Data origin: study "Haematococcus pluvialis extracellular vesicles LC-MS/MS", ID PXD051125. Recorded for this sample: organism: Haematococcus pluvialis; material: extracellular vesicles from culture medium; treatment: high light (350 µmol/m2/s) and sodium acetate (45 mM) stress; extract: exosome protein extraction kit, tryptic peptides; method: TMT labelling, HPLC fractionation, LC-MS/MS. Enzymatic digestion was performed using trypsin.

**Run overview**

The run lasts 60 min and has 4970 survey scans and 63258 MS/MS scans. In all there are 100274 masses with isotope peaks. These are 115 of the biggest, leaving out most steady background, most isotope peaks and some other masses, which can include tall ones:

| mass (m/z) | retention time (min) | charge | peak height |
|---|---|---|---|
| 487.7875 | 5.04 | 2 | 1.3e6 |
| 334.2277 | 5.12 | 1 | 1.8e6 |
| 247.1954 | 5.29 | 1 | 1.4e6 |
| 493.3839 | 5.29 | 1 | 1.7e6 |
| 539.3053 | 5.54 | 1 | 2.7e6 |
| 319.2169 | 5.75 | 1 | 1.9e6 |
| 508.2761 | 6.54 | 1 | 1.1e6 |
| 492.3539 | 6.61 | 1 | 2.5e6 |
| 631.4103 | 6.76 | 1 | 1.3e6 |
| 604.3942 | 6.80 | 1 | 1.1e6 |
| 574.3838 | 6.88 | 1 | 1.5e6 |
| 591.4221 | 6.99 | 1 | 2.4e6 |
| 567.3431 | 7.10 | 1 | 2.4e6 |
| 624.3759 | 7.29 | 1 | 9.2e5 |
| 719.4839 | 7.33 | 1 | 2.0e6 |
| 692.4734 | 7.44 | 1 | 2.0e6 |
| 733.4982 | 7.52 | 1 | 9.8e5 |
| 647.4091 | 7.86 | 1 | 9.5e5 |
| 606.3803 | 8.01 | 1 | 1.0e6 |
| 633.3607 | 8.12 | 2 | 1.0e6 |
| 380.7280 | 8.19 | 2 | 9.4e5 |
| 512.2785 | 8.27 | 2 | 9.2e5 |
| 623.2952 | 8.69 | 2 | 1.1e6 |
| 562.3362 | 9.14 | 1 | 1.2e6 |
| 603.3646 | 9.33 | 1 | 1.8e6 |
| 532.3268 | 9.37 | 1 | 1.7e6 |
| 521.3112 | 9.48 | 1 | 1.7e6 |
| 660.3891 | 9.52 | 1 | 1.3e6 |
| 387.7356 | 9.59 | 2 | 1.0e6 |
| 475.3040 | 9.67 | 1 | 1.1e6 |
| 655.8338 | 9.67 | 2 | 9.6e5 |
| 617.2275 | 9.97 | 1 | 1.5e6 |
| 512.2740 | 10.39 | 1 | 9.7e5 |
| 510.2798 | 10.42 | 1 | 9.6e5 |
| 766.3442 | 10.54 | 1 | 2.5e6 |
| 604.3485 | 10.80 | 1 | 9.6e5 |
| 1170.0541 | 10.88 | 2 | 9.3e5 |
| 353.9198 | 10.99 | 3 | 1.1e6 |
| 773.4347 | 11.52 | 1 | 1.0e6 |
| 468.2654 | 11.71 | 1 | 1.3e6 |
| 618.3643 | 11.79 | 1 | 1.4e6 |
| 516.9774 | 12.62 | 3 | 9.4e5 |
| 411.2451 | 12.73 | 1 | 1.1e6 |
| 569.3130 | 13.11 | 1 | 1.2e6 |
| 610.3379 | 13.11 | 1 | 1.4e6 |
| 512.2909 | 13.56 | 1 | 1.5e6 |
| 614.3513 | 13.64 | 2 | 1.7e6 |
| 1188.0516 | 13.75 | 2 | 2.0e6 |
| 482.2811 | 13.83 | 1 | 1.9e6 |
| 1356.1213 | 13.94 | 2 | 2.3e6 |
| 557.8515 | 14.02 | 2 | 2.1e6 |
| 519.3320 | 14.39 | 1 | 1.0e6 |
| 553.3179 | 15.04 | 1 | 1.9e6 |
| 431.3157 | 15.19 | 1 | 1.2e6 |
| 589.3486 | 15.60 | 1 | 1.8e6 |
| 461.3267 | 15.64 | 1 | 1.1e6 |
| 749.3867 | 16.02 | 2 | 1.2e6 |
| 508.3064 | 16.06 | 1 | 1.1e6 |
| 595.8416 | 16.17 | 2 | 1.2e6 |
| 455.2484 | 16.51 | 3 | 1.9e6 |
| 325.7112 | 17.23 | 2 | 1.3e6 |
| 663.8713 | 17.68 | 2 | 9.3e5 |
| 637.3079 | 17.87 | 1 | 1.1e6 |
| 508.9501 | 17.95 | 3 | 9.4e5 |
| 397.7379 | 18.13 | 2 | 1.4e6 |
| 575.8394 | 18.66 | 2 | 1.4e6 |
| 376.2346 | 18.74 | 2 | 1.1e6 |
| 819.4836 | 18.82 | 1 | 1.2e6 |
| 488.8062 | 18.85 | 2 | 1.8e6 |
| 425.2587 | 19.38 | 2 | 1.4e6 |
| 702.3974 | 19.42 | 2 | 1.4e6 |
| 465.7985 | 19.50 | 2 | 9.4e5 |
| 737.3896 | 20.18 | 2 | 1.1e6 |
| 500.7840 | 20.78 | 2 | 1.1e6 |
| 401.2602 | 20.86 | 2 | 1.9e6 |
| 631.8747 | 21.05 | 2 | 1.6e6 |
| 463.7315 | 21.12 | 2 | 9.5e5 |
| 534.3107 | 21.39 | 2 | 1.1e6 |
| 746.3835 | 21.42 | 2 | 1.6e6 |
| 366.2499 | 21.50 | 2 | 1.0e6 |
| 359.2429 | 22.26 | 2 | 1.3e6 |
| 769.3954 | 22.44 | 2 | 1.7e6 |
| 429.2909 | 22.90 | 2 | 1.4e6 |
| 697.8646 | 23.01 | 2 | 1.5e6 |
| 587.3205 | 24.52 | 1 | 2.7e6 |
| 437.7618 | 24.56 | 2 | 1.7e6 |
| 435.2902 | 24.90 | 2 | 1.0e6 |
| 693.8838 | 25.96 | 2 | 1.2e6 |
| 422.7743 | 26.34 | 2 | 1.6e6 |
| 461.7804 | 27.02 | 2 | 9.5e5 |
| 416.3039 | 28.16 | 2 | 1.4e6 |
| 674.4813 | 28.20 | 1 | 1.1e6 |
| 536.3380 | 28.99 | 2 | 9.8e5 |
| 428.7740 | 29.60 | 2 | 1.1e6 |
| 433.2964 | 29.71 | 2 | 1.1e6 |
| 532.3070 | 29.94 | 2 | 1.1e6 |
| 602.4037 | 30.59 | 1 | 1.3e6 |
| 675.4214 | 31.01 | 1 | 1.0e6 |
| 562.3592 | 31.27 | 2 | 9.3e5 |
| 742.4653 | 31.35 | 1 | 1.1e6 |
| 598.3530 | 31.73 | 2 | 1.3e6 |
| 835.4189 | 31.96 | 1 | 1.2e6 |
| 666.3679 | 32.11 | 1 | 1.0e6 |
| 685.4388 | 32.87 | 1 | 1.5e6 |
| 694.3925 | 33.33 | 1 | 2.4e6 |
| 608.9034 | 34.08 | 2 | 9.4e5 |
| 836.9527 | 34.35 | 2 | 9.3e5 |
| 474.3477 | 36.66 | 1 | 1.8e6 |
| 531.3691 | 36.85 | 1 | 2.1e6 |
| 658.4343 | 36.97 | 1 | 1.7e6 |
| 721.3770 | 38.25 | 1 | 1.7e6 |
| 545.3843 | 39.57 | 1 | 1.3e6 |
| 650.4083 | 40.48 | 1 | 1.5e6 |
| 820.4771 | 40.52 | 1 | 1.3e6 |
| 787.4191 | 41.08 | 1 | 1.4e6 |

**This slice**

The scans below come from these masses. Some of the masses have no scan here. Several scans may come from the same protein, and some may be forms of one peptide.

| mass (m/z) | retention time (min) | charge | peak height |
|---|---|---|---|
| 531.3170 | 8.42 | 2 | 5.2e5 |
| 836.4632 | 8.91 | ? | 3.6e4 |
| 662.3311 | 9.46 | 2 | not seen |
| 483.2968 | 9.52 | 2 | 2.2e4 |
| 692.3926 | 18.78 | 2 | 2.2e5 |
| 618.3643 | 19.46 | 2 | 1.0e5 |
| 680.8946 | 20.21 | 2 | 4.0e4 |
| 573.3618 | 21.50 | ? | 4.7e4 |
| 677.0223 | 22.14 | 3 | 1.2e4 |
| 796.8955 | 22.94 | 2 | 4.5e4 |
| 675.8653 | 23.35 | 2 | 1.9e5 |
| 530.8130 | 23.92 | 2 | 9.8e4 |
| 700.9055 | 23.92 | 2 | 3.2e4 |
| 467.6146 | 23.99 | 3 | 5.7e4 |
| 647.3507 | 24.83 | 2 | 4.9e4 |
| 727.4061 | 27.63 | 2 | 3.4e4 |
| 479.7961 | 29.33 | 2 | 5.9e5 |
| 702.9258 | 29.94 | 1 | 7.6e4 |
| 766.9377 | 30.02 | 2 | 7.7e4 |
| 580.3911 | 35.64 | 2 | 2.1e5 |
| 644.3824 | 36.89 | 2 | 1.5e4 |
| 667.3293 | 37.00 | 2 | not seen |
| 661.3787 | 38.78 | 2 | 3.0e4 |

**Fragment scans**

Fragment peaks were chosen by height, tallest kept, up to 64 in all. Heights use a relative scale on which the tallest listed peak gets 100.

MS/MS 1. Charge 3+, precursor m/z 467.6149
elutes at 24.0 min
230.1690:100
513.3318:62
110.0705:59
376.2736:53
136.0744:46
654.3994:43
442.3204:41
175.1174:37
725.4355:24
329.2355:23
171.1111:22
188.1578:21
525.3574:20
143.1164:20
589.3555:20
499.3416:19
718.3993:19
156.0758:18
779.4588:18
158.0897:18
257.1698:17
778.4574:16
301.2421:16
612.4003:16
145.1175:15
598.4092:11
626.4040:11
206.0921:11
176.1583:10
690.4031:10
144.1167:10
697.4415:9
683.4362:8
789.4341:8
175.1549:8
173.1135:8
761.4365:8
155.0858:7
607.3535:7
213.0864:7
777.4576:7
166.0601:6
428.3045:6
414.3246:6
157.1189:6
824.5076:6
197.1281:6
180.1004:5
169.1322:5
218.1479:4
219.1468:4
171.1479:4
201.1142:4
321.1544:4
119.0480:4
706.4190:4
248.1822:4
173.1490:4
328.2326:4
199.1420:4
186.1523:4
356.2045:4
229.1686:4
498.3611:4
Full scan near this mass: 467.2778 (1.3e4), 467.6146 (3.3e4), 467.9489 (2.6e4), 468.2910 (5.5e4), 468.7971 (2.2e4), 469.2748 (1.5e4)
Best match: [+229.1629]-VLM[+15.9949]EAVHK[+229.1629] (confidence 99%)
Source protein: Ribosomal protein L19 (HaLaN_19390, A0A699ZHC1, Haematococcus lacustris)
Fragment matches:
110.0705,imm. H
230.1690,tag ion
257.1698,y2++
301.2421,a1
329.2355,b1
376.2736,y1
414.3246,a2
442.3204,b2
513.3318,y2
525.3574,b3-CH4SO
589.3555,b3
612.4003,y3
654.3994,b4-CH4SO
683.4362,y4
690.4031,a4
718.3993,b4
725.4355,b5-CH4SO
761.4365,a5
789.4341,b5
824.5076,b6-CH4SO

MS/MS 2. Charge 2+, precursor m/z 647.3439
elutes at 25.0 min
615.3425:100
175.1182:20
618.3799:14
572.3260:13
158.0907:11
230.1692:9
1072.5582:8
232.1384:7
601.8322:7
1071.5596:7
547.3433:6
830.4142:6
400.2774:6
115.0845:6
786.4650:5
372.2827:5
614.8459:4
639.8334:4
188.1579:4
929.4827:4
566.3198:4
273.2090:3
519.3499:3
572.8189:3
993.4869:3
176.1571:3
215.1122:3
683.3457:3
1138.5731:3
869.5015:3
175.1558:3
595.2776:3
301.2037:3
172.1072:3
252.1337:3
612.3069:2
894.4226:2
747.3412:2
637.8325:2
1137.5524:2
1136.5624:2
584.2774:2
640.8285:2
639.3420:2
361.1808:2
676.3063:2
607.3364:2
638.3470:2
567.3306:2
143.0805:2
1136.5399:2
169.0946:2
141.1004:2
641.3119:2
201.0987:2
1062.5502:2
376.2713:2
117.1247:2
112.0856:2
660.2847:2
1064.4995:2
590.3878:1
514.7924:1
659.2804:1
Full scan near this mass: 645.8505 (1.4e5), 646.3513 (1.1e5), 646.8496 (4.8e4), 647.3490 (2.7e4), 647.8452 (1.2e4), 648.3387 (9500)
Best match: [+229.1629]-AVFAPAM[+15.9949]EGR (confidence 99%)
Source protein: RNA helicase (HaLaN_17222, A0A699ZE62, Haematococcus lacustris)
Fragment matches:
112.0856,imm. R-NH3
158.0907,y1-NH3
175.1182,y1
215.1122,y2-NH3
230.1692,tag ion
232.1384,y2
273.2090,a1
301.2037,b1
361.1808,y3
372.2827,a2
400.2774,b2
519.3499,a3
547.3433,b3
590.3878,a4
612.3069,y6-CH4SO
615.3425,p-CH4SO++
618.3799,b4
638.3470,p-H2O++
659.2804,y6-NH3
676.3063,y6
683.3457,y7-CH4SO
747.3412,y7
786.4650,b6
830.4142,y8-CH4SO
869.5015,b7-CH4SO
894.4226,y8
929.4827,y9-CH4SO
993.4869,y9
1062.5502,b8

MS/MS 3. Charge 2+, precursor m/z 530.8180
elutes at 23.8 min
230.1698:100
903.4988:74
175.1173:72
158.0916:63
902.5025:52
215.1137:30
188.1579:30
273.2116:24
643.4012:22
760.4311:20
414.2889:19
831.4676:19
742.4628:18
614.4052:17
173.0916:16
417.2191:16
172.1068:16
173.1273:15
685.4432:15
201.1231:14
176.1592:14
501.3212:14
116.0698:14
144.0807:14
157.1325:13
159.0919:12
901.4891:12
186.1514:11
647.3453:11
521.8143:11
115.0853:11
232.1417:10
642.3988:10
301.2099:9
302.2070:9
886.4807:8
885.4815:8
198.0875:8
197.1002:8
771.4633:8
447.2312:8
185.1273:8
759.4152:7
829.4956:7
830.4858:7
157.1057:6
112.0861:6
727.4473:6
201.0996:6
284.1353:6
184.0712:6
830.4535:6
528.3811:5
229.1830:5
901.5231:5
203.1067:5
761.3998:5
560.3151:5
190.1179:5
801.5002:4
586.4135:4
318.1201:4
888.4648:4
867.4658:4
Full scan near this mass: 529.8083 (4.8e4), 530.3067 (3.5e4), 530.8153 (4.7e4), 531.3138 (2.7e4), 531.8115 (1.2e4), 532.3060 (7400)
Best match: [+229.1629]-ALSLAGSGR (confidence 99%)
Source protein: Mon2/Sec7/BIG1-like dimerisation and cyclophilin-binding domain-containing protein (HaLaN_28743, A0A6A0ACH7, Haematococcus lacustris)
Fragment matches:
112.0861,imm. R-NH3
158.0916,y1-NH3
175.1173,y1
215.1137,y2-NH3
230.1698,tag ion
232.1417,y2
273.2116,a1
301.2099,b1
414.2889,b2
447.2312,y5
501.3212,b3
521.8143,p-H2O++
560.3151,y6
586.4135,a4
614.4052,b4
647.3453,y7
685.4432,b5
742.4628,b6
760.4311,y8
801.5002,a7
829.4956,b7

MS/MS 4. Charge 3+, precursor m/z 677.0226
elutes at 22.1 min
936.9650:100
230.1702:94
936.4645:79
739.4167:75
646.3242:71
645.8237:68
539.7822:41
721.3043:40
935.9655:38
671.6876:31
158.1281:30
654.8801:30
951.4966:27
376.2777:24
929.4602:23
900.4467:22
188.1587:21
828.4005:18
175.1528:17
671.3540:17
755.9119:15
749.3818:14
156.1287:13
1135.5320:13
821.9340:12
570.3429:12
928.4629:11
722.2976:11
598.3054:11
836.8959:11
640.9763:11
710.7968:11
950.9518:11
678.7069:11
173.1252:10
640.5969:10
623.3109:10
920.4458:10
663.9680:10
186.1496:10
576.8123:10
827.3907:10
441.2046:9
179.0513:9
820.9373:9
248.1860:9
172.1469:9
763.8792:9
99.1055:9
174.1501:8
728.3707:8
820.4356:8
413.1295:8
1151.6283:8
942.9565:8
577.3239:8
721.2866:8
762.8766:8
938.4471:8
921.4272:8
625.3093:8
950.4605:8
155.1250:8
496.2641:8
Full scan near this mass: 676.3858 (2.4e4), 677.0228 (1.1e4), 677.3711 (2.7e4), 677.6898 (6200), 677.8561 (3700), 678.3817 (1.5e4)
Best match: [+229.1629]-C[+57.0215]ESDK[+229.1629]PDSFEK[+229.1629] (confidence 99%)
Source protein: F5/8 type C domain-containing protein (HaLaN_20953, A0A6A0A262, Haematococcus lacustris)
Fragment matches:
230.1702,tag ion
376.2777,y1
539.7822,b5++
570.3429,DK[+229.1629]P internal
645.8237,b7++
646.3242,b7++ isotope
654.8801,y7++
671.3540,p-NH3+++
671.6876,p-NH3+++ isotope
721.3043,b4
739.4167,y4
755.9119,y9++
762.8766,b9++
820.4356,y10++
820.9373,y10++ isotope
827.3907,b10++
951.4966,y6

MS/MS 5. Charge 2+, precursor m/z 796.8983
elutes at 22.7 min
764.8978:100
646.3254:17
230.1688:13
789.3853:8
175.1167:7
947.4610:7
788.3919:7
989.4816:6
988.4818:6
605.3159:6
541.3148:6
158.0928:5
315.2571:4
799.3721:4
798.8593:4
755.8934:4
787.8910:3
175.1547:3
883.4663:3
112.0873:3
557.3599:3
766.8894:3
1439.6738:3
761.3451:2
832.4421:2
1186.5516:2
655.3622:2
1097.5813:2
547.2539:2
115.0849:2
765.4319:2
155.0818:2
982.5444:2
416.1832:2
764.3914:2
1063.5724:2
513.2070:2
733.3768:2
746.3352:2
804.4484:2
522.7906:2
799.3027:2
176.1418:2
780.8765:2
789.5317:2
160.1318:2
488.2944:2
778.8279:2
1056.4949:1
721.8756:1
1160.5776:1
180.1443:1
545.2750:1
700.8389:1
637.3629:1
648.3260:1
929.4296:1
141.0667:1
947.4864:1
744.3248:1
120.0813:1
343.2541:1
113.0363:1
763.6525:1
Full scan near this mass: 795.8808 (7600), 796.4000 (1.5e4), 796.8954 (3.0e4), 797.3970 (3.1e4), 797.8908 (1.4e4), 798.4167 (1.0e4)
Best match: [+229.1629]-IM[+15.9949]DNIDVNGNSR (confidence 99%)
Source protein: Calcium-dependent protein kinase (HaLaN_12653, A0A699Z168, Haematococcus lacustris)
Fragment matches:
112.0873,imm. R-NH3
158.0928,y1-NH3
175.1167,y1
230.1688,tag ion
315.2571,a1
343.2541,b1
416.1832,y4-NH3
541.3148,b3-CH4SO
547.2539,y5
605.3159,b3
646.3254,y6
655.3622,b4-CH4SO
744.3248,y7-NH3
761.3451,y7
764.8978,p-CH4SO++
787.8910,p-H2O++
788.3919,p-NH3++
804.4484,a5
832.4421,b5
883.4663,b6-CH4SO
947.4610,b6
982.5444,b7-CH4SO
988.4818,y9
989.4816,y9 isotope
1160.5776,b8

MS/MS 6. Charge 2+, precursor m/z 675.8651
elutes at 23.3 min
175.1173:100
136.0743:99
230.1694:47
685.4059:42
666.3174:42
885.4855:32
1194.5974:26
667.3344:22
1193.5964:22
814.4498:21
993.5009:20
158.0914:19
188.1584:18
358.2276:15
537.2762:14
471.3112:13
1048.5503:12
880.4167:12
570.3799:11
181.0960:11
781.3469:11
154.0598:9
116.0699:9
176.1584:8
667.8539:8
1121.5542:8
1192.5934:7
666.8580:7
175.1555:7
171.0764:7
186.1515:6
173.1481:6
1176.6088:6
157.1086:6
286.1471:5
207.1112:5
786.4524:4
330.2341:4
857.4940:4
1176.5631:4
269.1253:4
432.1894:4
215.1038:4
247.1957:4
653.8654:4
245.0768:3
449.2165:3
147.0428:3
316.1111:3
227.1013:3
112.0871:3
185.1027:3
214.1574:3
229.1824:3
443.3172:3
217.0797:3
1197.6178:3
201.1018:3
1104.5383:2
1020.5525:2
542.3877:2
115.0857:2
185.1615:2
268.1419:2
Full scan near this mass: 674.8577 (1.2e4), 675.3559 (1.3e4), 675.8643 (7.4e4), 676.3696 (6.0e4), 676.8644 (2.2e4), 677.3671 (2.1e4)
Best match: [+229.1629]-QLVDEAYQR (confidence 99%)
Source protein: PPM-type phosphatase domain-containing protein (HaLaN_06147, A0A699YL10, Haematococcus lacustris)
Fragment matches:
112.0871,imm. R-NH3
136.0743,imm. Y
157.1086,y1-H2O
158.0914,y1-NH3
175.1173,y1
215.1038,VD internal
217.0797,DE-CO internal
230.1694,tag ion
245.0768,DE internal
286.1471,y2-NH3
316.1111,DEA internal
330.2341,a1
358.2276,b1
443.3172,a2
449.2165,y3-NH3
471.3112,b2
537.2762,y4
542.3877,a3
570.3799,b3
666.3174,y5
666.8580,p-H2O++
685.4059,b4
781.3469,y6
786.4524,a5
814.4498,b5
857.4940,a6
880.4167,y7
885.4855,b6
993.5009,y8
1020.5525,a7
1048.5503,b7
1176.6088,b8

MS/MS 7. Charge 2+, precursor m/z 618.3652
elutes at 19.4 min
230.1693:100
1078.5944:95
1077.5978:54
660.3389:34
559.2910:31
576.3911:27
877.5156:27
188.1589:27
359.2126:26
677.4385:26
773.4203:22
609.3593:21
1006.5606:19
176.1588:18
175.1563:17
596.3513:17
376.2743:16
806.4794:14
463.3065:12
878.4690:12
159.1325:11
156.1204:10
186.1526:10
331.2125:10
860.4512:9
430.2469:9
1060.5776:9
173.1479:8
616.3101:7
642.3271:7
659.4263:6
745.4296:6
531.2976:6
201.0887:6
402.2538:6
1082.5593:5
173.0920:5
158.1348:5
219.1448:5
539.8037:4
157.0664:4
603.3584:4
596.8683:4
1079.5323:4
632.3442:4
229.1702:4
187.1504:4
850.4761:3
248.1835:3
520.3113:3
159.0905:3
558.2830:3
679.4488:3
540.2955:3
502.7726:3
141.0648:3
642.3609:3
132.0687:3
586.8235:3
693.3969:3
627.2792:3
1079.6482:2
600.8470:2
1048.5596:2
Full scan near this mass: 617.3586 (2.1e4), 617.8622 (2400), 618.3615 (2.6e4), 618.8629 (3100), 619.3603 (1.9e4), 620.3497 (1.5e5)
Best match: [+229.1629]-EAETLSK[+229.1629] (confidence 99%)
Source protein: SPX domain-containing protein (HaLaN_20102, A0A699ZN70, Haematococcus lacustris)
Fragment matches:
230.1693,tag ion
359.2126,b1
376.2743,y1
402.2538,a2
430.2469,b2
463.3065,y2
531.2976,a3
559.2910,b3
576.3911,y3
609.3593,p-H2O++
632.3442,a4
642.3271,b4-H2O
659.4263,y4-H2O
660.3389,b4
677.4385,y4
745.4296,a5
773.4203,b5
806.4794,y5
860.4512,b6
877.5156,y6

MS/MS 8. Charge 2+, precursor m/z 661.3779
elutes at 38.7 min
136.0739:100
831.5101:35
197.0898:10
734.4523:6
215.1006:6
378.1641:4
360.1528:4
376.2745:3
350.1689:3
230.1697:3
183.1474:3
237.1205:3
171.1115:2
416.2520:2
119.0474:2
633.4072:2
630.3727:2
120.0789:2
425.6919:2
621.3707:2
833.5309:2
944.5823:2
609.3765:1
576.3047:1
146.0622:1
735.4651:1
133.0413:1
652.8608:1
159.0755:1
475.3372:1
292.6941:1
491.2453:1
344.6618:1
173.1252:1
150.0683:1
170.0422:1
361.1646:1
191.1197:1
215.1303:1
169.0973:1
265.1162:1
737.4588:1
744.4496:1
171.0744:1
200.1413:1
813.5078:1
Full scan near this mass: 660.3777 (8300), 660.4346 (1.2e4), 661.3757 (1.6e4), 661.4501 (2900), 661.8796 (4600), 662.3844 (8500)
Best match: [+42.0106]-ATYLPTGTVK[+229.1629] (confidence 99%)
Source protein: Uncharacterized protein (HaLaN_24354, A0A699ZYE9, Haematococcus lacustris)
Fragment matches:
136.0739,imm. Y
159.0755,TG internal
197.0898,b2-H2O
215.1006,b2
230.1697,tag ion
237.1205,TY-CO internal
265.1162,TY internal
350.1689,a3
360.1528,b3-H2O
376.2745,y1
378.1641,b3
416.2520,y6++
475.3372,y2
491.2453,b4
633.4072,y4
652.8608,p-NH3++
734.4523,y5
813.5078,y6-H2O
831.5101,y6
944.5823,y7

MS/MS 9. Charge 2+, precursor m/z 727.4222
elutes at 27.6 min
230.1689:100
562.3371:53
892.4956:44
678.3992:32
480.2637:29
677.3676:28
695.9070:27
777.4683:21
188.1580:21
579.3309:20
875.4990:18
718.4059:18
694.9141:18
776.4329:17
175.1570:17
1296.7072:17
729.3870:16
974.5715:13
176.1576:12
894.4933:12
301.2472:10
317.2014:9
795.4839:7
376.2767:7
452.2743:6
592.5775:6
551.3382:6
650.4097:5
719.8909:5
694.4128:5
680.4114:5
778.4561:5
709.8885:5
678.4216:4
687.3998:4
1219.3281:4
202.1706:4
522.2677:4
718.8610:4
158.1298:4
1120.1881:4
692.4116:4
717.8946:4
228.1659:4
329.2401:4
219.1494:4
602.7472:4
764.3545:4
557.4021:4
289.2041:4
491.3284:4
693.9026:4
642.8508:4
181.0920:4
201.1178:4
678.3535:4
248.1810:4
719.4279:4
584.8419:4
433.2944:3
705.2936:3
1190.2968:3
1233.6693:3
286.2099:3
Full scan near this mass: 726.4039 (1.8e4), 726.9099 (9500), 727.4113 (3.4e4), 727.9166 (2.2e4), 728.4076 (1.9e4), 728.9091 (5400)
Best match: [+229.1629]-YSVVSPDTK[+229.1629] (confidence 25%); else [+229.1629]-SYVVVNGEK[+229.1629] as its M+1 isotope (confidence 5%)
Source protein: glycine--tRNA ligase (HaLaN_21449, A0A699ZZB0, Haematococcus lacustris), if the peptide is right
Fragment matches for the first candidate:
230.1689,tag ion
376.2767,y1
480.2637,b2
551.3382,a3
579.3309,b3
650.4097,a4
678.3992,b4
718.4059,p-H2O++
776.4329,y5
875.4990,y6
974.5715,y7

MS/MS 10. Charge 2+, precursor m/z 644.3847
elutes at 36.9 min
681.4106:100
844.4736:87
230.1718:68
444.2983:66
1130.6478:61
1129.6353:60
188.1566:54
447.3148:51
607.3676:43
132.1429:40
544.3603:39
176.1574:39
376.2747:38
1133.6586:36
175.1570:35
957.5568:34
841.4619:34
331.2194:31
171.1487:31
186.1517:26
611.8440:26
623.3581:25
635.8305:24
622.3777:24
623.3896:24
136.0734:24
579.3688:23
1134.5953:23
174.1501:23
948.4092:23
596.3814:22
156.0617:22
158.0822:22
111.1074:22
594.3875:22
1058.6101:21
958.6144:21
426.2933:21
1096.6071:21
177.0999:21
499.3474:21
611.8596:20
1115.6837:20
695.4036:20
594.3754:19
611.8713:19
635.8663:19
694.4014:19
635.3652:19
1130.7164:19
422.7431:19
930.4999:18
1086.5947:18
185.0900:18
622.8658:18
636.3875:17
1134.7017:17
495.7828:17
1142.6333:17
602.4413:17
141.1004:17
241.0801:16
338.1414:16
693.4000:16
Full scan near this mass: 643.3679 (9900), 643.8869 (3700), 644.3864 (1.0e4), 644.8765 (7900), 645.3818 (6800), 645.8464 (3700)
Best match: [+229.1629]-TLYSFAK[+229.1629] (confidence 99%)
Source protein: Peptidase_M3 domain-containing protein (HaLaN_24499, A0A699ZV73, Haematococcus lacustris)
Fragment matches:
136.0734,imm. Y
230.1718,tag ion
331.2194,b1
376.2747,y1
422.7431,y5++
426.2933,b2-H2O
444.2983,b2
447.3148,y2
579.3688,a3
594.3754,y3
607.3676,b3
635.8663,p-NH3++
681.4106,y4
694.4014,b4
841.4619,b5
844.4736,y5
957.5568,y6

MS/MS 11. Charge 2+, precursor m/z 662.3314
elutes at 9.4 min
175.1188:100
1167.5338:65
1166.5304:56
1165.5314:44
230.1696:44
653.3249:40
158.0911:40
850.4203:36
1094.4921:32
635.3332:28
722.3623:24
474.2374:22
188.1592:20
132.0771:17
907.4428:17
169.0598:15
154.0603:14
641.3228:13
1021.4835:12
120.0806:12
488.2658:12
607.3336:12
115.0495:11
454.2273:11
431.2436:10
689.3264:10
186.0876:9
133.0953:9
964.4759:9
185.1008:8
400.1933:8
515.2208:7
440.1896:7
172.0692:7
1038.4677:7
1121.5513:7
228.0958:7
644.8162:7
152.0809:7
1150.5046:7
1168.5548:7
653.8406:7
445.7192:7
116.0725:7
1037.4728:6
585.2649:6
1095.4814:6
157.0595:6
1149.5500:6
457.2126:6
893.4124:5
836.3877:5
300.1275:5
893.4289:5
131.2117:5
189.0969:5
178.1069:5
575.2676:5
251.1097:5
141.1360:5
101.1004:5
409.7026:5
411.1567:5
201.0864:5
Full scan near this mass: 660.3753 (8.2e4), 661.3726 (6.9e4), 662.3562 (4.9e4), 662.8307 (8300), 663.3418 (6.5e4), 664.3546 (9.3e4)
Best match: [+229.1629]-GGSGFSQGGGQR (confidence 99%)
Source protein: RNA helicase (HaLaN_17222, A0A699ZE62, Haematococcus lacustris)
Fragment matches:
115.0495,GG internal
120.0806,imm. F
158.0911,y1-NH3
172.0692,GGG internal
175.1188,y1
186.0876,QG internal
230.1696,tag ion
300.1275,QGGG internal
400.1933,y4-NH3
409.7026,y8-H2O++
431.2436,b3
457.2126,y5-NH3
474.2374,y5
488.2658,b4
585.2649,y6-NH3
607.3336,a5
635.3332,b5
653.3249,p-H2O++
689.3264,y7
722.3623,b6
836.3877,y8
850.4203,b7
893.4289,y9
907.4428,b8
964.4759,b9
1021.4835,b10
1037.4728,y11
1038.4677,y11 isotope
1121.5513,a11
1149.5500,b11

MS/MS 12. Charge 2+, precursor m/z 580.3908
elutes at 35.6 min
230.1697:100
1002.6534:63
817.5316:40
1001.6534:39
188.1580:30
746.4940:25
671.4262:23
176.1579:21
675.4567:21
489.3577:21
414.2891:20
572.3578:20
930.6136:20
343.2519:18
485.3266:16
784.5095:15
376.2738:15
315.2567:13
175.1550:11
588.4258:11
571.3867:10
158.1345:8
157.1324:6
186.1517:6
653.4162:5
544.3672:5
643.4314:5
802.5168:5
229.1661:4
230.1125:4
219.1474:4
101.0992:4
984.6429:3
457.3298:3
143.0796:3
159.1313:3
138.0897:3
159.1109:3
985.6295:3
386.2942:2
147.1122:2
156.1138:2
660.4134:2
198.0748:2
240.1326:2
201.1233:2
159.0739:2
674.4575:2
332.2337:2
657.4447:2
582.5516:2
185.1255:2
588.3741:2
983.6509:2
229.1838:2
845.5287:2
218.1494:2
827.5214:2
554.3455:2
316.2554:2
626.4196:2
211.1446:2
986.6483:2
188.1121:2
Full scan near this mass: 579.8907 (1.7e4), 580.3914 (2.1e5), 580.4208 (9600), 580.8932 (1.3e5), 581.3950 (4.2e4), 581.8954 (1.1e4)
Best match: [+229.1629]-LAASVLK[+229.1629] (confidence 99%)
Source protein: Ribosomal protein L19 (HaLaN_19390, A0A699ZHC1, Haematococcus lacustris)
Fragment matches:
143.0796,AA internal
159.0739,AS internal
230.1125,AAS internal
230.1697,tag ion
315.2567,a1
343.2519,b1
376.2738,y1
386.2942,a2
414.2891,b2
457.3298,a3
485.3266,b3
489.3577,y2
544.3672,a4
554.3455,b4-H2O
571.3867,p-H2O++
572.3578,b4
588.4258,y3
643.4314,a5
653.4162,b5-H2O
657.4447,y4-H2O
671.4262,b5
675.4567,y4
746.4940,y5
784.5095,b6
817.5316,y6

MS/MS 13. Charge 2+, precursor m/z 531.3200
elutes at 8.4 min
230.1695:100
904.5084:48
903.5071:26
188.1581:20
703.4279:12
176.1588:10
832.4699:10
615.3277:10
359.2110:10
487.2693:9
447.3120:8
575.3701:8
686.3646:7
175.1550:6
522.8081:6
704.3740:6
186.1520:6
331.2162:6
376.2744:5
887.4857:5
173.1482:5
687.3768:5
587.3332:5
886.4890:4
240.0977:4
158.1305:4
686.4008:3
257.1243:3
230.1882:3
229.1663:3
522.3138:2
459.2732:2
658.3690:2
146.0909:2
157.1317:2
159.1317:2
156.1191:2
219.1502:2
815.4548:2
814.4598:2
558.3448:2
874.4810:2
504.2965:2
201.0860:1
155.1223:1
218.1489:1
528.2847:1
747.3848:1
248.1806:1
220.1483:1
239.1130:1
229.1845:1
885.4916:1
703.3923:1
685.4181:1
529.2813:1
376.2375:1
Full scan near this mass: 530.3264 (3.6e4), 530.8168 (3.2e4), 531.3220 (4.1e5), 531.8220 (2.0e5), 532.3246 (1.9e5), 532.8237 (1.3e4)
Best match: [+229.1629]-EAGAGAK[+229.1629] (confidence 80%)
Source protein: Uncharacterized protein (HaLaN_24835, A0A6A0A2X9, Haematococcus lacustris), if the peptide is right
Fragment matches:
230.1695,tag ion
257.1243,AGAG internal
331.2162,a1
359.2110,b1
376.2744,y1
447.3120,y2
459.2732,a3
487.2693,b3
522.3138,p-H2O++
522.8081,p-NH3++
558.3448,y4-NH3
575.3701,y4
587.3332,a5
615.3277,b5
658.3690,a6
686.3646,b6
686.4008,y6-NH3
703.4279,y6

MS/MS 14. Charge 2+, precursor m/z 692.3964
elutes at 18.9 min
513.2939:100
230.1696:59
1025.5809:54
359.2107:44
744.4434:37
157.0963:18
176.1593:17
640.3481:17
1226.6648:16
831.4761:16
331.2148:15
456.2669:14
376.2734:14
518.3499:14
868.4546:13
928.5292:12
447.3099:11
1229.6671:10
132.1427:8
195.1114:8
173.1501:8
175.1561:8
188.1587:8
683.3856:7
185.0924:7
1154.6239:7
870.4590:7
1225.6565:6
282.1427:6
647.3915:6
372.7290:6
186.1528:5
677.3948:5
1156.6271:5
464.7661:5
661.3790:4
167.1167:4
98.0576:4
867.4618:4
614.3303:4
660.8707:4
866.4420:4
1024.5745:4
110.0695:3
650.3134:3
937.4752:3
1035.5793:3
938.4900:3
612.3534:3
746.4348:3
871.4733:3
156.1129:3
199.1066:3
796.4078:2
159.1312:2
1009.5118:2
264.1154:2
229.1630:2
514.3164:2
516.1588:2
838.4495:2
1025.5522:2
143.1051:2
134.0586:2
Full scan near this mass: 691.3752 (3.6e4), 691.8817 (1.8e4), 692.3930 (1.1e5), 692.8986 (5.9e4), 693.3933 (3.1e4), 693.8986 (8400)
Best match: [+229.1629]-EPPSPEAAK[+229.1629] (confidence 99%)
Source protein: glycine--tRNA ligase (HaLaN_21449, A0A699ZZB0, Haematococcus lacustris)
Fragment matches:
157.0963,PS-CO internal
167.1167,PP-CO internal
185.0924,PS internal
195.1114,PP internal
230.1696,tag ion
282.1427,PPS internal
331.2148,a1
359.2107,b1
372.7290,y5++
376.2734,y1
447.3099,y2
456.2669,b2
464.7661,y7++
513.2939,y8++
518.3499,y3
612.3534,a4
640.3481,b4
647.3915,y4
683.3856,p-H2O++
744.4434,y5
831.4761,y6
838.4495,a6
866.4420,b6
928.5292,y7
937.4752,b7
1025.5809,y8

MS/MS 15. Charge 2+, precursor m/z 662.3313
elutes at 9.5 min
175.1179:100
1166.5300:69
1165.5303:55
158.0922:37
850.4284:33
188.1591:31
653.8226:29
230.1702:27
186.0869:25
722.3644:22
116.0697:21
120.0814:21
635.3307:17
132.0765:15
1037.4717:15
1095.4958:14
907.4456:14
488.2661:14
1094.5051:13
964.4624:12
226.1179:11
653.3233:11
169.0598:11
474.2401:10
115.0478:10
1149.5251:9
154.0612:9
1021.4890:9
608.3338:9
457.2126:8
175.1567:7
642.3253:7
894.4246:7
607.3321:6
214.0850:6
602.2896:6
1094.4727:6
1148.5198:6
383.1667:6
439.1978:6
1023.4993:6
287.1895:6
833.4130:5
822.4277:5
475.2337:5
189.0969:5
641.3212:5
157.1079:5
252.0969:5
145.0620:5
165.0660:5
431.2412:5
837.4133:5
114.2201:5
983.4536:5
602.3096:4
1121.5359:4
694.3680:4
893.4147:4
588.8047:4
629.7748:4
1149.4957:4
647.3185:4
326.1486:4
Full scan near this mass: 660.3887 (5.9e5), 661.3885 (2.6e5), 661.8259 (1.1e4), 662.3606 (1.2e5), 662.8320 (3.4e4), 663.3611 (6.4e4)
Same precursor as scan 11 and at about the same time. Shared peaks include that scan's b7, b8, b9, b10, y1, y5, y9 and y11.
Best match: [+229.1629]-GGSGFSQGGGQR (confidence 99%)
Source protein: RNA helicase (HaLaN_17222, A0A699ZE62, Haematococcus lacustris)
Fragment matches:
120.0814,imm. F
145.0620,GS internal
157.1079,y1-H2O
158.0922,y1-NH3
175.1179,y1
186.0869,QG internal
230.1702,tag ion
287.1895,b1
431.2412,b3
457.2126,y5-NH3
474.2401,y5
488.2661,b4
602.3096,y6
635.3307,b5
653.3233,p-H2O++
653.8226,p-NH3++
694.3680,a6
722.3644,b6
822.4277,a7
850.4284,b7
893.4147,y9
907.4456,b8
964.4624,b9
1021.4890,b10
1037.4717,y11

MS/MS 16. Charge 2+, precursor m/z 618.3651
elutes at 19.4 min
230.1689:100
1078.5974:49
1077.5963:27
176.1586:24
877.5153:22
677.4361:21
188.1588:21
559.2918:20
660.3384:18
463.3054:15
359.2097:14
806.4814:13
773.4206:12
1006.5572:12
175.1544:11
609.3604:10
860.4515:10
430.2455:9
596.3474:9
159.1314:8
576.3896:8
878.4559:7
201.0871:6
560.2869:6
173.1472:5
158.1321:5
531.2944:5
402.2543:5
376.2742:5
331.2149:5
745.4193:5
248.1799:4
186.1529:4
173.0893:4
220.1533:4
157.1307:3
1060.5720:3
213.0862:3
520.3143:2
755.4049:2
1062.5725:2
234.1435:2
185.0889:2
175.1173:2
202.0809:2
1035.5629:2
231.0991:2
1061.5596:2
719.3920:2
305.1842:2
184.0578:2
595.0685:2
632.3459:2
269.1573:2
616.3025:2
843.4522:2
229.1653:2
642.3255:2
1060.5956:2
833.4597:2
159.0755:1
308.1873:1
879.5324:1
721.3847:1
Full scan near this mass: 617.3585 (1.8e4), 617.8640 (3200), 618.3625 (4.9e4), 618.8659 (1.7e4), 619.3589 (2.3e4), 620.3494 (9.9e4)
Same precursor as scan 7 and at about the same time. Recurring here: that scan's b5, b6, y1, y2, y3, y4, y5 and y6.
Best match: [+229.1629]-EAETLSK[+229.1629] (confidence 99%)
Source protein: SPX domain-containing protein (HaLaN_20102, A0A699ZN70, Haematococcus lacustris)
Fragment matches:
230.1689,tag ion
331.2149,a1
359.2097,b1
376.2742,y1
402.2543,a2
430.2455,b2
463.3054,y2
531.2944,a3
559.2918,b3
576.3896,y3
609.3604,p-H2O++
632.3459,a4
642.3255,b4-H2O
660.3384,b4
677.4361,y4
755.4049,b5-H2O
773.4206,b5
806.4814,y5
860.4515,b6
877.5153,y6

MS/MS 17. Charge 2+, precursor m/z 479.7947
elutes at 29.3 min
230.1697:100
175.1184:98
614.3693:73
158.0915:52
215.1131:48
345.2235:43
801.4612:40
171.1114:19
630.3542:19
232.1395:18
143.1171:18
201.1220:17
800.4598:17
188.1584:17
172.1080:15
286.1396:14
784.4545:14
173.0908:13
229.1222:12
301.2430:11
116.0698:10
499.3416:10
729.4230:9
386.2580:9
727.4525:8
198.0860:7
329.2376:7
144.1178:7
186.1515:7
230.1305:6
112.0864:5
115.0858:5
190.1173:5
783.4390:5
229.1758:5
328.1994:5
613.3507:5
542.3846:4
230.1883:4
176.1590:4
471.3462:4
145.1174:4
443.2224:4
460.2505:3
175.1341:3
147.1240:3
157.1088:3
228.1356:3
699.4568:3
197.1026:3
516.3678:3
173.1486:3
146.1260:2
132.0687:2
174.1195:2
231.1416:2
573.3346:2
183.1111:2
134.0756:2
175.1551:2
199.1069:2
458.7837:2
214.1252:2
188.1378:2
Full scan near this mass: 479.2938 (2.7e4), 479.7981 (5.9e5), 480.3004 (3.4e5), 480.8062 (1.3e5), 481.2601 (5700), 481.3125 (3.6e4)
Best match: [+229.1629]-VGIDLGR (confidence 99%)
Source protein: glycine--tRNA ligase (HaLaN_21449, A0A699ZZB0, Haematococcus lacustris)
Fragment matches:
112.0864,imm. R-NH3
143.1171,GI-CO internal
157.1088,y1-H2O
158.0915,y1-NH3
171.1114,GI internal
175.1184,y1
215.1131,y2-NH3
230.1697,tag ion
232.1395,y2
286.1396,GID internal
301.2430,a1
328.1994,y3-NH3
329.2376,b1
345.2235,y3
386.2580,b2
443.2224,y4-NH3
460.2505,y4
471.3462,a3
499.3416,b3
573.3346,y5
614.3693,b4
630.3542,y6
699.4568,a5
727.4525,b5

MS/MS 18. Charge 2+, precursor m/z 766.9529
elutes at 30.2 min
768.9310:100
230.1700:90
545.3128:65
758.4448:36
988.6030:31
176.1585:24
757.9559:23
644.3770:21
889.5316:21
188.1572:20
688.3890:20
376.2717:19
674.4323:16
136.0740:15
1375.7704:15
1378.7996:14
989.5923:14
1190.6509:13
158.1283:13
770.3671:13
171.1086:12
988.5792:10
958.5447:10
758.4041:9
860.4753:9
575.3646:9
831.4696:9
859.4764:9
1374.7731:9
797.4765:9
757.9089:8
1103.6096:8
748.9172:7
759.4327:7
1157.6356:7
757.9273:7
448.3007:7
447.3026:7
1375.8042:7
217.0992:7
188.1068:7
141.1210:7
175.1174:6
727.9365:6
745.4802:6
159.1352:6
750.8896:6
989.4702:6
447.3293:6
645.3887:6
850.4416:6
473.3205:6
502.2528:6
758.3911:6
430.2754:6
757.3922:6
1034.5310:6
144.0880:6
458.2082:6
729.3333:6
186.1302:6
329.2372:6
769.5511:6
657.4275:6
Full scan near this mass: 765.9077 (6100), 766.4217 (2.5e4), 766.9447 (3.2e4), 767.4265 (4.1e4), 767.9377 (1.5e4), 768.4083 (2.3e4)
Best match: [+229.1629]-LSDVGSAVQAK[+229.1629] (confidence 99%)
Source protein: SPX domain-containing protein (HaLaN_20102, A0A699ZN70, Haematococcus lacustris)
Fragment matches:
230.1700,tag ion
376.2717,y1
545.3128,b3
575.3646,y3
644.3770,b4
674.4323,y4
745.4802,y5
757.9559,p-H2O++
758.4448,p-NH3++
859.4764,b7
860.4753,b7 isotope
889.5316,y7
958.5447,b8
988.6030,y8
1103.6096,y9
1157.6356,b10
1190.6509,y10

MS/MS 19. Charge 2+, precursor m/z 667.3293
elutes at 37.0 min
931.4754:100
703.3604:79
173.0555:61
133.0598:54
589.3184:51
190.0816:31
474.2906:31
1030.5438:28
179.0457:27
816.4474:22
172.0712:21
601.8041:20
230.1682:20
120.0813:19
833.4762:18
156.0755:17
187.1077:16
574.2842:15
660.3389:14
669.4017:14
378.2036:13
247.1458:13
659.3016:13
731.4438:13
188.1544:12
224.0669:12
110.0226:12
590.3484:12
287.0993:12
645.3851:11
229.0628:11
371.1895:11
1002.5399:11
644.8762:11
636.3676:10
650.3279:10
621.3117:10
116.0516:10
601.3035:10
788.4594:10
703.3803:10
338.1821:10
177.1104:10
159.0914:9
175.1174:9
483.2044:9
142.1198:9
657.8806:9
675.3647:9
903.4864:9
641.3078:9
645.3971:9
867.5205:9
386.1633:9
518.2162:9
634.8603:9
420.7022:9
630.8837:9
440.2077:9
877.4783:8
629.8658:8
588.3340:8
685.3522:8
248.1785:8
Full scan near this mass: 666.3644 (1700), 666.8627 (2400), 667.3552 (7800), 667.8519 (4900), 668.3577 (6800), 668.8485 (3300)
Best match: [+229.1629]-IMDNIDVNGN (confidence 99%)
Source protein: Calcium-dependent protein kinase (HaLaN_12653, A0A699Z168, Haematococcus lacustris)
Fragment matches:
133.0598,y1
172.0712,y2-H2O
173.0555,y2-NH3
190.0816,y2
230.1682,tag ion
287.0993,y3-NH3
386.1633,y4-NH3
474.2906,b2
518.2162,y5
589.3184,b3
675.3647,a4
685.3522,b4-H2O
703.3604,b4
816.4474,b5
931.4754,b6
1002.5399,a7
1030.5438,b7

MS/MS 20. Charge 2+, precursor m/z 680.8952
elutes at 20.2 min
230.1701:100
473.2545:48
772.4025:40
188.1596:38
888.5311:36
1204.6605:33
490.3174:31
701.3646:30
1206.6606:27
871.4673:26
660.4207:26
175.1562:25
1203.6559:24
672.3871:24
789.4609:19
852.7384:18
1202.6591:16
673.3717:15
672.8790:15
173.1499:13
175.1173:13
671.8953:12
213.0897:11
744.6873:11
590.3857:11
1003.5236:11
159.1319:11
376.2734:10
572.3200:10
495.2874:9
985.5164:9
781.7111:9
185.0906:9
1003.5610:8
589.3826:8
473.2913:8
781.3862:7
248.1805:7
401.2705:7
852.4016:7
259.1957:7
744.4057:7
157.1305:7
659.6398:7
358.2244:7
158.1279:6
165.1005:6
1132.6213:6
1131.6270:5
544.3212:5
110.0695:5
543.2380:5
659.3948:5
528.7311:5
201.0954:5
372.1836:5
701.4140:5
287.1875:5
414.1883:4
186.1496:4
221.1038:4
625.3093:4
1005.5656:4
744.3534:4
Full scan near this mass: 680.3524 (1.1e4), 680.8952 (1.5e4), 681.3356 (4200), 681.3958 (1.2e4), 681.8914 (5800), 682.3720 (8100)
Best match: [+229.1629]-GADVEAVNK[+229.1629] (confidence 99%)
Source protein: ANK_REP_REGION domain-containing protein (HaLaN_02668, A0A699YIT5, Haematococcus lacustris)
Fragment matches:
230.1701,tag ion
259.1957,a1
287.1875,b1
358.2244,b2
376.2734,y1
473.2545,b3
473.2913,y2-NH3
490.3174,y2
572.3200,b4
589.3826,y3
660.4207,y4
671.8953,p-H2O++
672.3871,p-NH3++
673.3717,a5
701.3646,b5
744.4057,a6
772.4025,b6
789.4609,y5
871.4673,b7
888.5311,y6
985.5164,b8
1003.5610,y7

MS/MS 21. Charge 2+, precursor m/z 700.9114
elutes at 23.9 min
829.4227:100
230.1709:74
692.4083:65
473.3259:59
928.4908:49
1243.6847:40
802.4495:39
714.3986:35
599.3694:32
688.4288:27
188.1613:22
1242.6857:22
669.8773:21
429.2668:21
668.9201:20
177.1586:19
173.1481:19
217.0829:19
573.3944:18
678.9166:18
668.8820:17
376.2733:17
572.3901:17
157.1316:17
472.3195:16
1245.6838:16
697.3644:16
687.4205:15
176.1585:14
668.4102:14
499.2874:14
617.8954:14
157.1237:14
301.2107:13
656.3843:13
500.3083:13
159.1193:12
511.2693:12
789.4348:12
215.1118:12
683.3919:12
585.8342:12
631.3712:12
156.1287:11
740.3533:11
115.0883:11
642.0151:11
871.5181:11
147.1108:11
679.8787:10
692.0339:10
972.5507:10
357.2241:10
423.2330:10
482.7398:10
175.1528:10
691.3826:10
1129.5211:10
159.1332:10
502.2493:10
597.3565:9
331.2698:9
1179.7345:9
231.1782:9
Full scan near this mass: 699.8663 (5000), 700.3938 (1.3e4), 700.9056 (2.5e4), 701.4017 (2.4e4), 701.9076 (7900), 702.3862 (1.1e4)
Best match: [+229.1629]-GAAAVDDVPK[+229.1629] (confidence 99%)
Source protein: Uncharacterized protein (HaLaN_29551, A0A6A0AEG6, Haematococcus lacustris)
Fragment matches:
230.1709,tag ion
376.2733,y1
429.2668,b3
473.3259,y2
500.3083,b4
572.3901,y3
599.3694,b5
687.4205,y4
714.3986,b6
802.4495,y5
829.4227,b7
928.4908,b8
972.5507,y7

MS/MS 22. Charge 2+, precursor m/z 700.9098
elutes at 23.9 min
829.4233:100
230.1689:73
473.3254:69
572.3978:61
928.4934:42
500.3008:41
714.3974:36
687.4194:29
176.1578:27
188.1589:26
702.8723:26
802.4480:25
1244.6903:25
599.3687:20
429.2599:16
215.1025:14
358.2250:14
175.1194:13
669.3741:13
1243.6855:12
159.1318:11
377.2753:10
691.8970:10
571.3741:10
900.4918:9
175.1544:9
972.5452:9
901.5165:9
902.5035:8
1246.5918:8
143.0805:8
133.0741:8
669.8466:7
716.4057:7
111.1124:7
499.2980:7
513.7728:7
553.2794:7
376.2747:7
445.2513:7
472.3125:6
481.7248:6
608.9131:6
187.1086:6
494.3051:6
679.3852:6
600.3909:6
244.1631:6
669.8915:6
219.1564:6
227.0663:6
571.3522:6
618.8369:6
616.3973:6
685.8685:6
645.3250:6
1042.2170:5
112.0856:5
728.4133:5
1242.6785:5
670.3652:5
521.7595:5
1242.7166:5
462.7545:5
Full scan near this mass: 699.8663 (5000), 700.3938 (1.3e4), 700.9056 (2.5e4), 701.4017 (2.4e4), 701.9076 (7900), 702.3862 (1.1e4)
The same precursor as scan 21 and at about the same time. Shared peaks include that scan's b7, b8, y1, y2, y3, y4, y5 and y7.
Best match: [+229.1629]-GAAAVDDVPK[+229.1629] (confidence 99%)
Source protein: Uncharacterized protein (HaLaN_29551, A0A6A0AEG6, Haematococcus lacustris)
Fragment matches:
143.0805,AA internal
187.1086,VD-CO internal
215.1025,VD internal
230.1689,tag ion
358.2250,b2
376.2747,y1
429.2599,b3
473.3254,y2
500.3008,b4
571.3741,a5
572.3978,y3
599.3687,b5
687.4194,y4
691.8970,p-H2O++
714.3974,b6
802.4480,y5
829.4233,b7
900.4918,a8
901.5165,y6
928.4934,b8
972.5452,y7

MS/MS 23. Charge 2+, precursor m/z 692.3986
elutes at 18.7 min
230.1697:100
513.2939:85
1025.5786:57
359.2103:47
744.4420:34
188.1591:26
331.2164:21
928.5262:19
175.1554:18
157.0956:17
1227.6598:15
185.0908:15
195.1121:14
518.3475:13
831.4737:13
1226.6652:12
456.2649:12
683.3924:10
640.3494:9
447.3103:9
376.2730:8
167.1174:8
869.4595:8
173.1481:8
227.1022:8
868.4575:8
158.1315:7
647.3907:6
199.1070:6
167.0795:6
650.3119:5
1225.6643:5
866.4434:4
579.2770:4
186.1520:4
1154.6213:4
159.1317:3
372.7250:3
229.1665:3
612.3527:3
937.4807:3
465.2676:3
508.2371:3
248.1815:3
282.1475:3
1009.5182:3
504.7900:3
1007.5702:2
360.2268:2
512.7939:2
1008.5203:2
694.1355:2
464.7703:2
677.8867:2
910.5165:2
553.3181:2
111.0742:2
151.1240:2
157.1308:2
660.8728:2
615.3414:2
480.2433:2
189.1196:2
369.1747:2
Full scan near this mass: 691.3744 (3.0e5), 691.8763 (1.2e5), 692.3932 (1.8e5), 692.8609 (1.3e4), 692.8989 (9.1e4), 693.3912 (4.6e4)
The same precursor as scan 14 and at about the same time. Recurring here: scan 14's y4, y5, y5++, y6, y7, y7++, y8 and y8++.
Best match: [+229.1629]-EPPSPEAAK[+229.1629] (confidence 99%)
Source protein: glycine--tRNA ligase (HaLaN_21449, A0A699ZZB0, Haematococcus lacustris)
Fragment matches:
157.0956,PS-CO internal
167.0795,PS-H2O internal
167.1174,PP-CO internal
185.0908,PS internal
195.1121,PP internal
199.1070,PE-CO internal
227.1022,PE internal
230.1697,tag ion
331.2164,a1
359.2103,b1
369.1747,PEAA internal
372.7250,y5++
376.2730,y1
447.3103,y2
456.2649,b2
464.7703,y7++
508.2371,PPSPE internal
513.2939,y8++
518.3475,y3
553.3181,b3
579.2770,PPSPEA internal
612.3527,a4
640.3494,b4
647.3907,y4
683.3924,p-H2O++
744.4420,y5
831.4737,y6
866.4434,b6
910.5165,y7-H2O
928.5262,y7
937.4807,b7
1007.5702,y8-H2O
1008.5203,b8
1009.5182,b8 isotope
1025.5786,y8

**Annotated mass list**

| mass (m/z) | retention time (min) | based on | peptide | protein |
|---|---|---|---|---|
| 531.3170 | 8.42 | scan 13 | [+229.1629]-EAGAGAK[+229.1629] (uncertain) | Uncharacterized protein (A0A6A0A2X9), if the peptide is right |
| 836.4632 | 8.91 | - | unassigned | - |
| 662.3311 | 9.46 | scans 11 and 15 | [+229.1629]-GGSGFSQGGGQR | RNA helicase (A0A699ZE62) |
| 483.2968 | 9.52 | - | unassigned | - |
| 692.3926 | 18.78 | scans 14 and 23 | [+229.1629]-EPPSPEAAK[+229.1629] | glycine--tRNA ligase (A0A699ZZB0) |
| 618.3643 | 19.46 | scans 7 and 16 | [+229.1629]-EAETLSK[+229.1629] | SPX domain-containing protein (A0A699ZN70) |
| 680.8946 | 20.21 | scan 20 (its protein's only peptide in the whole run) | [+229.1629]-GADVEAVNK[+229.1629] | ANK_REP_REGION domain-containing protein (A0A699YIT5) (rests on one peptide) |
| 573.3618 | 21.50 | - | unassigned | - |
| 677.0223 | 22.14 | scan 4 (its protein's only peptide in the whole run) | [+229.1629]-C[+57.0215]ESDK[+229.1629]PDSFEK[+229.1629] | F5/8 type C domain-containing protein (A0A6A0A262) (rests on one peptide) |
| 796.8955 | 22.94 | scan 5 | [+229.1629]-IM[+15.9949]DNIDVNGNSR | Calcium-dependent protein kinase (A0A699Z168) |
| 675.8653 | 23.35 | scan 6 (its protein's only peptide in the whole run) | [+229.1629]-QLVDEAYQR | PPM-type phosphatase domain-containing protein (A0A699YL10) (rests on one peptide) |
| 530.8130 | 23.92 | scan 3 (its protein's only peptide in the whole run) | [+229.1629]-ALSLAGSGR | Mon2/Sec7/BIG1-like dimerisation and cyclophilin-binding domain-containing protein (A0A6A0ACH7) (rests on one peptide) |
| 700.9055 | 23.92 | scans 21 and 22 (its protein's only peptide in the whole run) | [+229.1629]-GAAAVDDVPK[+229.1629] | Uncharacterized protein (A0A6A0AEG6) (rests on one peptide) |
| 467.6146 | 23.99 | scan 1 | [+229.1629]-VLM[+15.9949]EAVHK[+229.1629] | Ribosomal protein L19 (A0A699ZHC1) |
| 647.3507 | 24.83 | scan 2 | [+229.1629]-AVFAPAM[+15.9949]EGR | RNA helicase (A0A699ZE62) |
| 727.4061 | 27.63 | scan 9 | [+229.1629]-YSVVSPDTK[+229.1629] (only a guess) | glycine--tRNA ligase (A0A699ZZB0), if the peptide is right |
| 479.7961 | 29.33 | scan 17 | [+229.1629]-VGIDLGR | glycine--tRNA ligase (A0A699ZZB0) |
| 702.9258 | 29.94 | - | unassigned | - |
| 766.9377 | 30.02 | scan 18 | [+229.1629]-LSDVGSAVQAK[+229.1629] | SPX domain-containing protein (A0A699ZN70) |
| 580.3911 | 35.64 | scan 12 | [+229.1629]-LAASVLK[+229.1629] | Ribosomal protein L19 (A0A699ZHC1) |
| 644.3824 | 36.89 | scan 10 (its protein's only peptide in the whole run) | [+229.1629]-TLYSFAK[+229.1629] | Peptidase_M3 domain-containing protein (A0A699ZV73) (rests on one peptide) |
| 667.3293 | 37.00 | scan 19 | [+229.1629]-IMDNIDVNGN | Calcium-dependent protein kinase (A0A699Z168) |
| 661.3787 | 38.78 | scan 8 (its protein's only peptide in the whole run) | [+42.0106]-ATYLPTGTVK[+229.1629] | Uncharacterized protein (A0A699ZYE9) (rests on one peptide) |

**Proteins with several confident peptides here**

- Scans 1 and 12: 2 peptides of Ribosomal protein L19 (HaLaN_19390, A0A699ZHC1, Haematococcus lacustris). These scans cover residues 10-16 and 137-144 of its 185 residues.
- Scans 2, 11 and 15: 2 peptides of RNA helicase (HaLaN_17222, A0A699ZE62, Haematococcus lacustris). These scans cover residues 79-88 and 670-681 of its 737 residues.
- Scans 5 and 19: 2 peptides of Calcium-dependent protein kinase (HaLaN_12653, A0A699Z168, Haematococcus lacustris). These scans cover residues 275-286 of its 409 residues.
- Scans 7, 16 and 18: 2 peptides of SPX domain-containing protein (HaLaN_20102, A0A699ZN70, Haematococcus lacustris). These scans cover residues 64-74 and 97-103 of its 163 residues.
- Scans 14, 17 and 23: 2 peptides of glycine--tRNA ligase (HaLaN_21449, A0A699ZZB0, Haematococcus lacustris). These scans cover residues 189-197 and 381-387 of its 414 residues. Scan 9 may belong here too.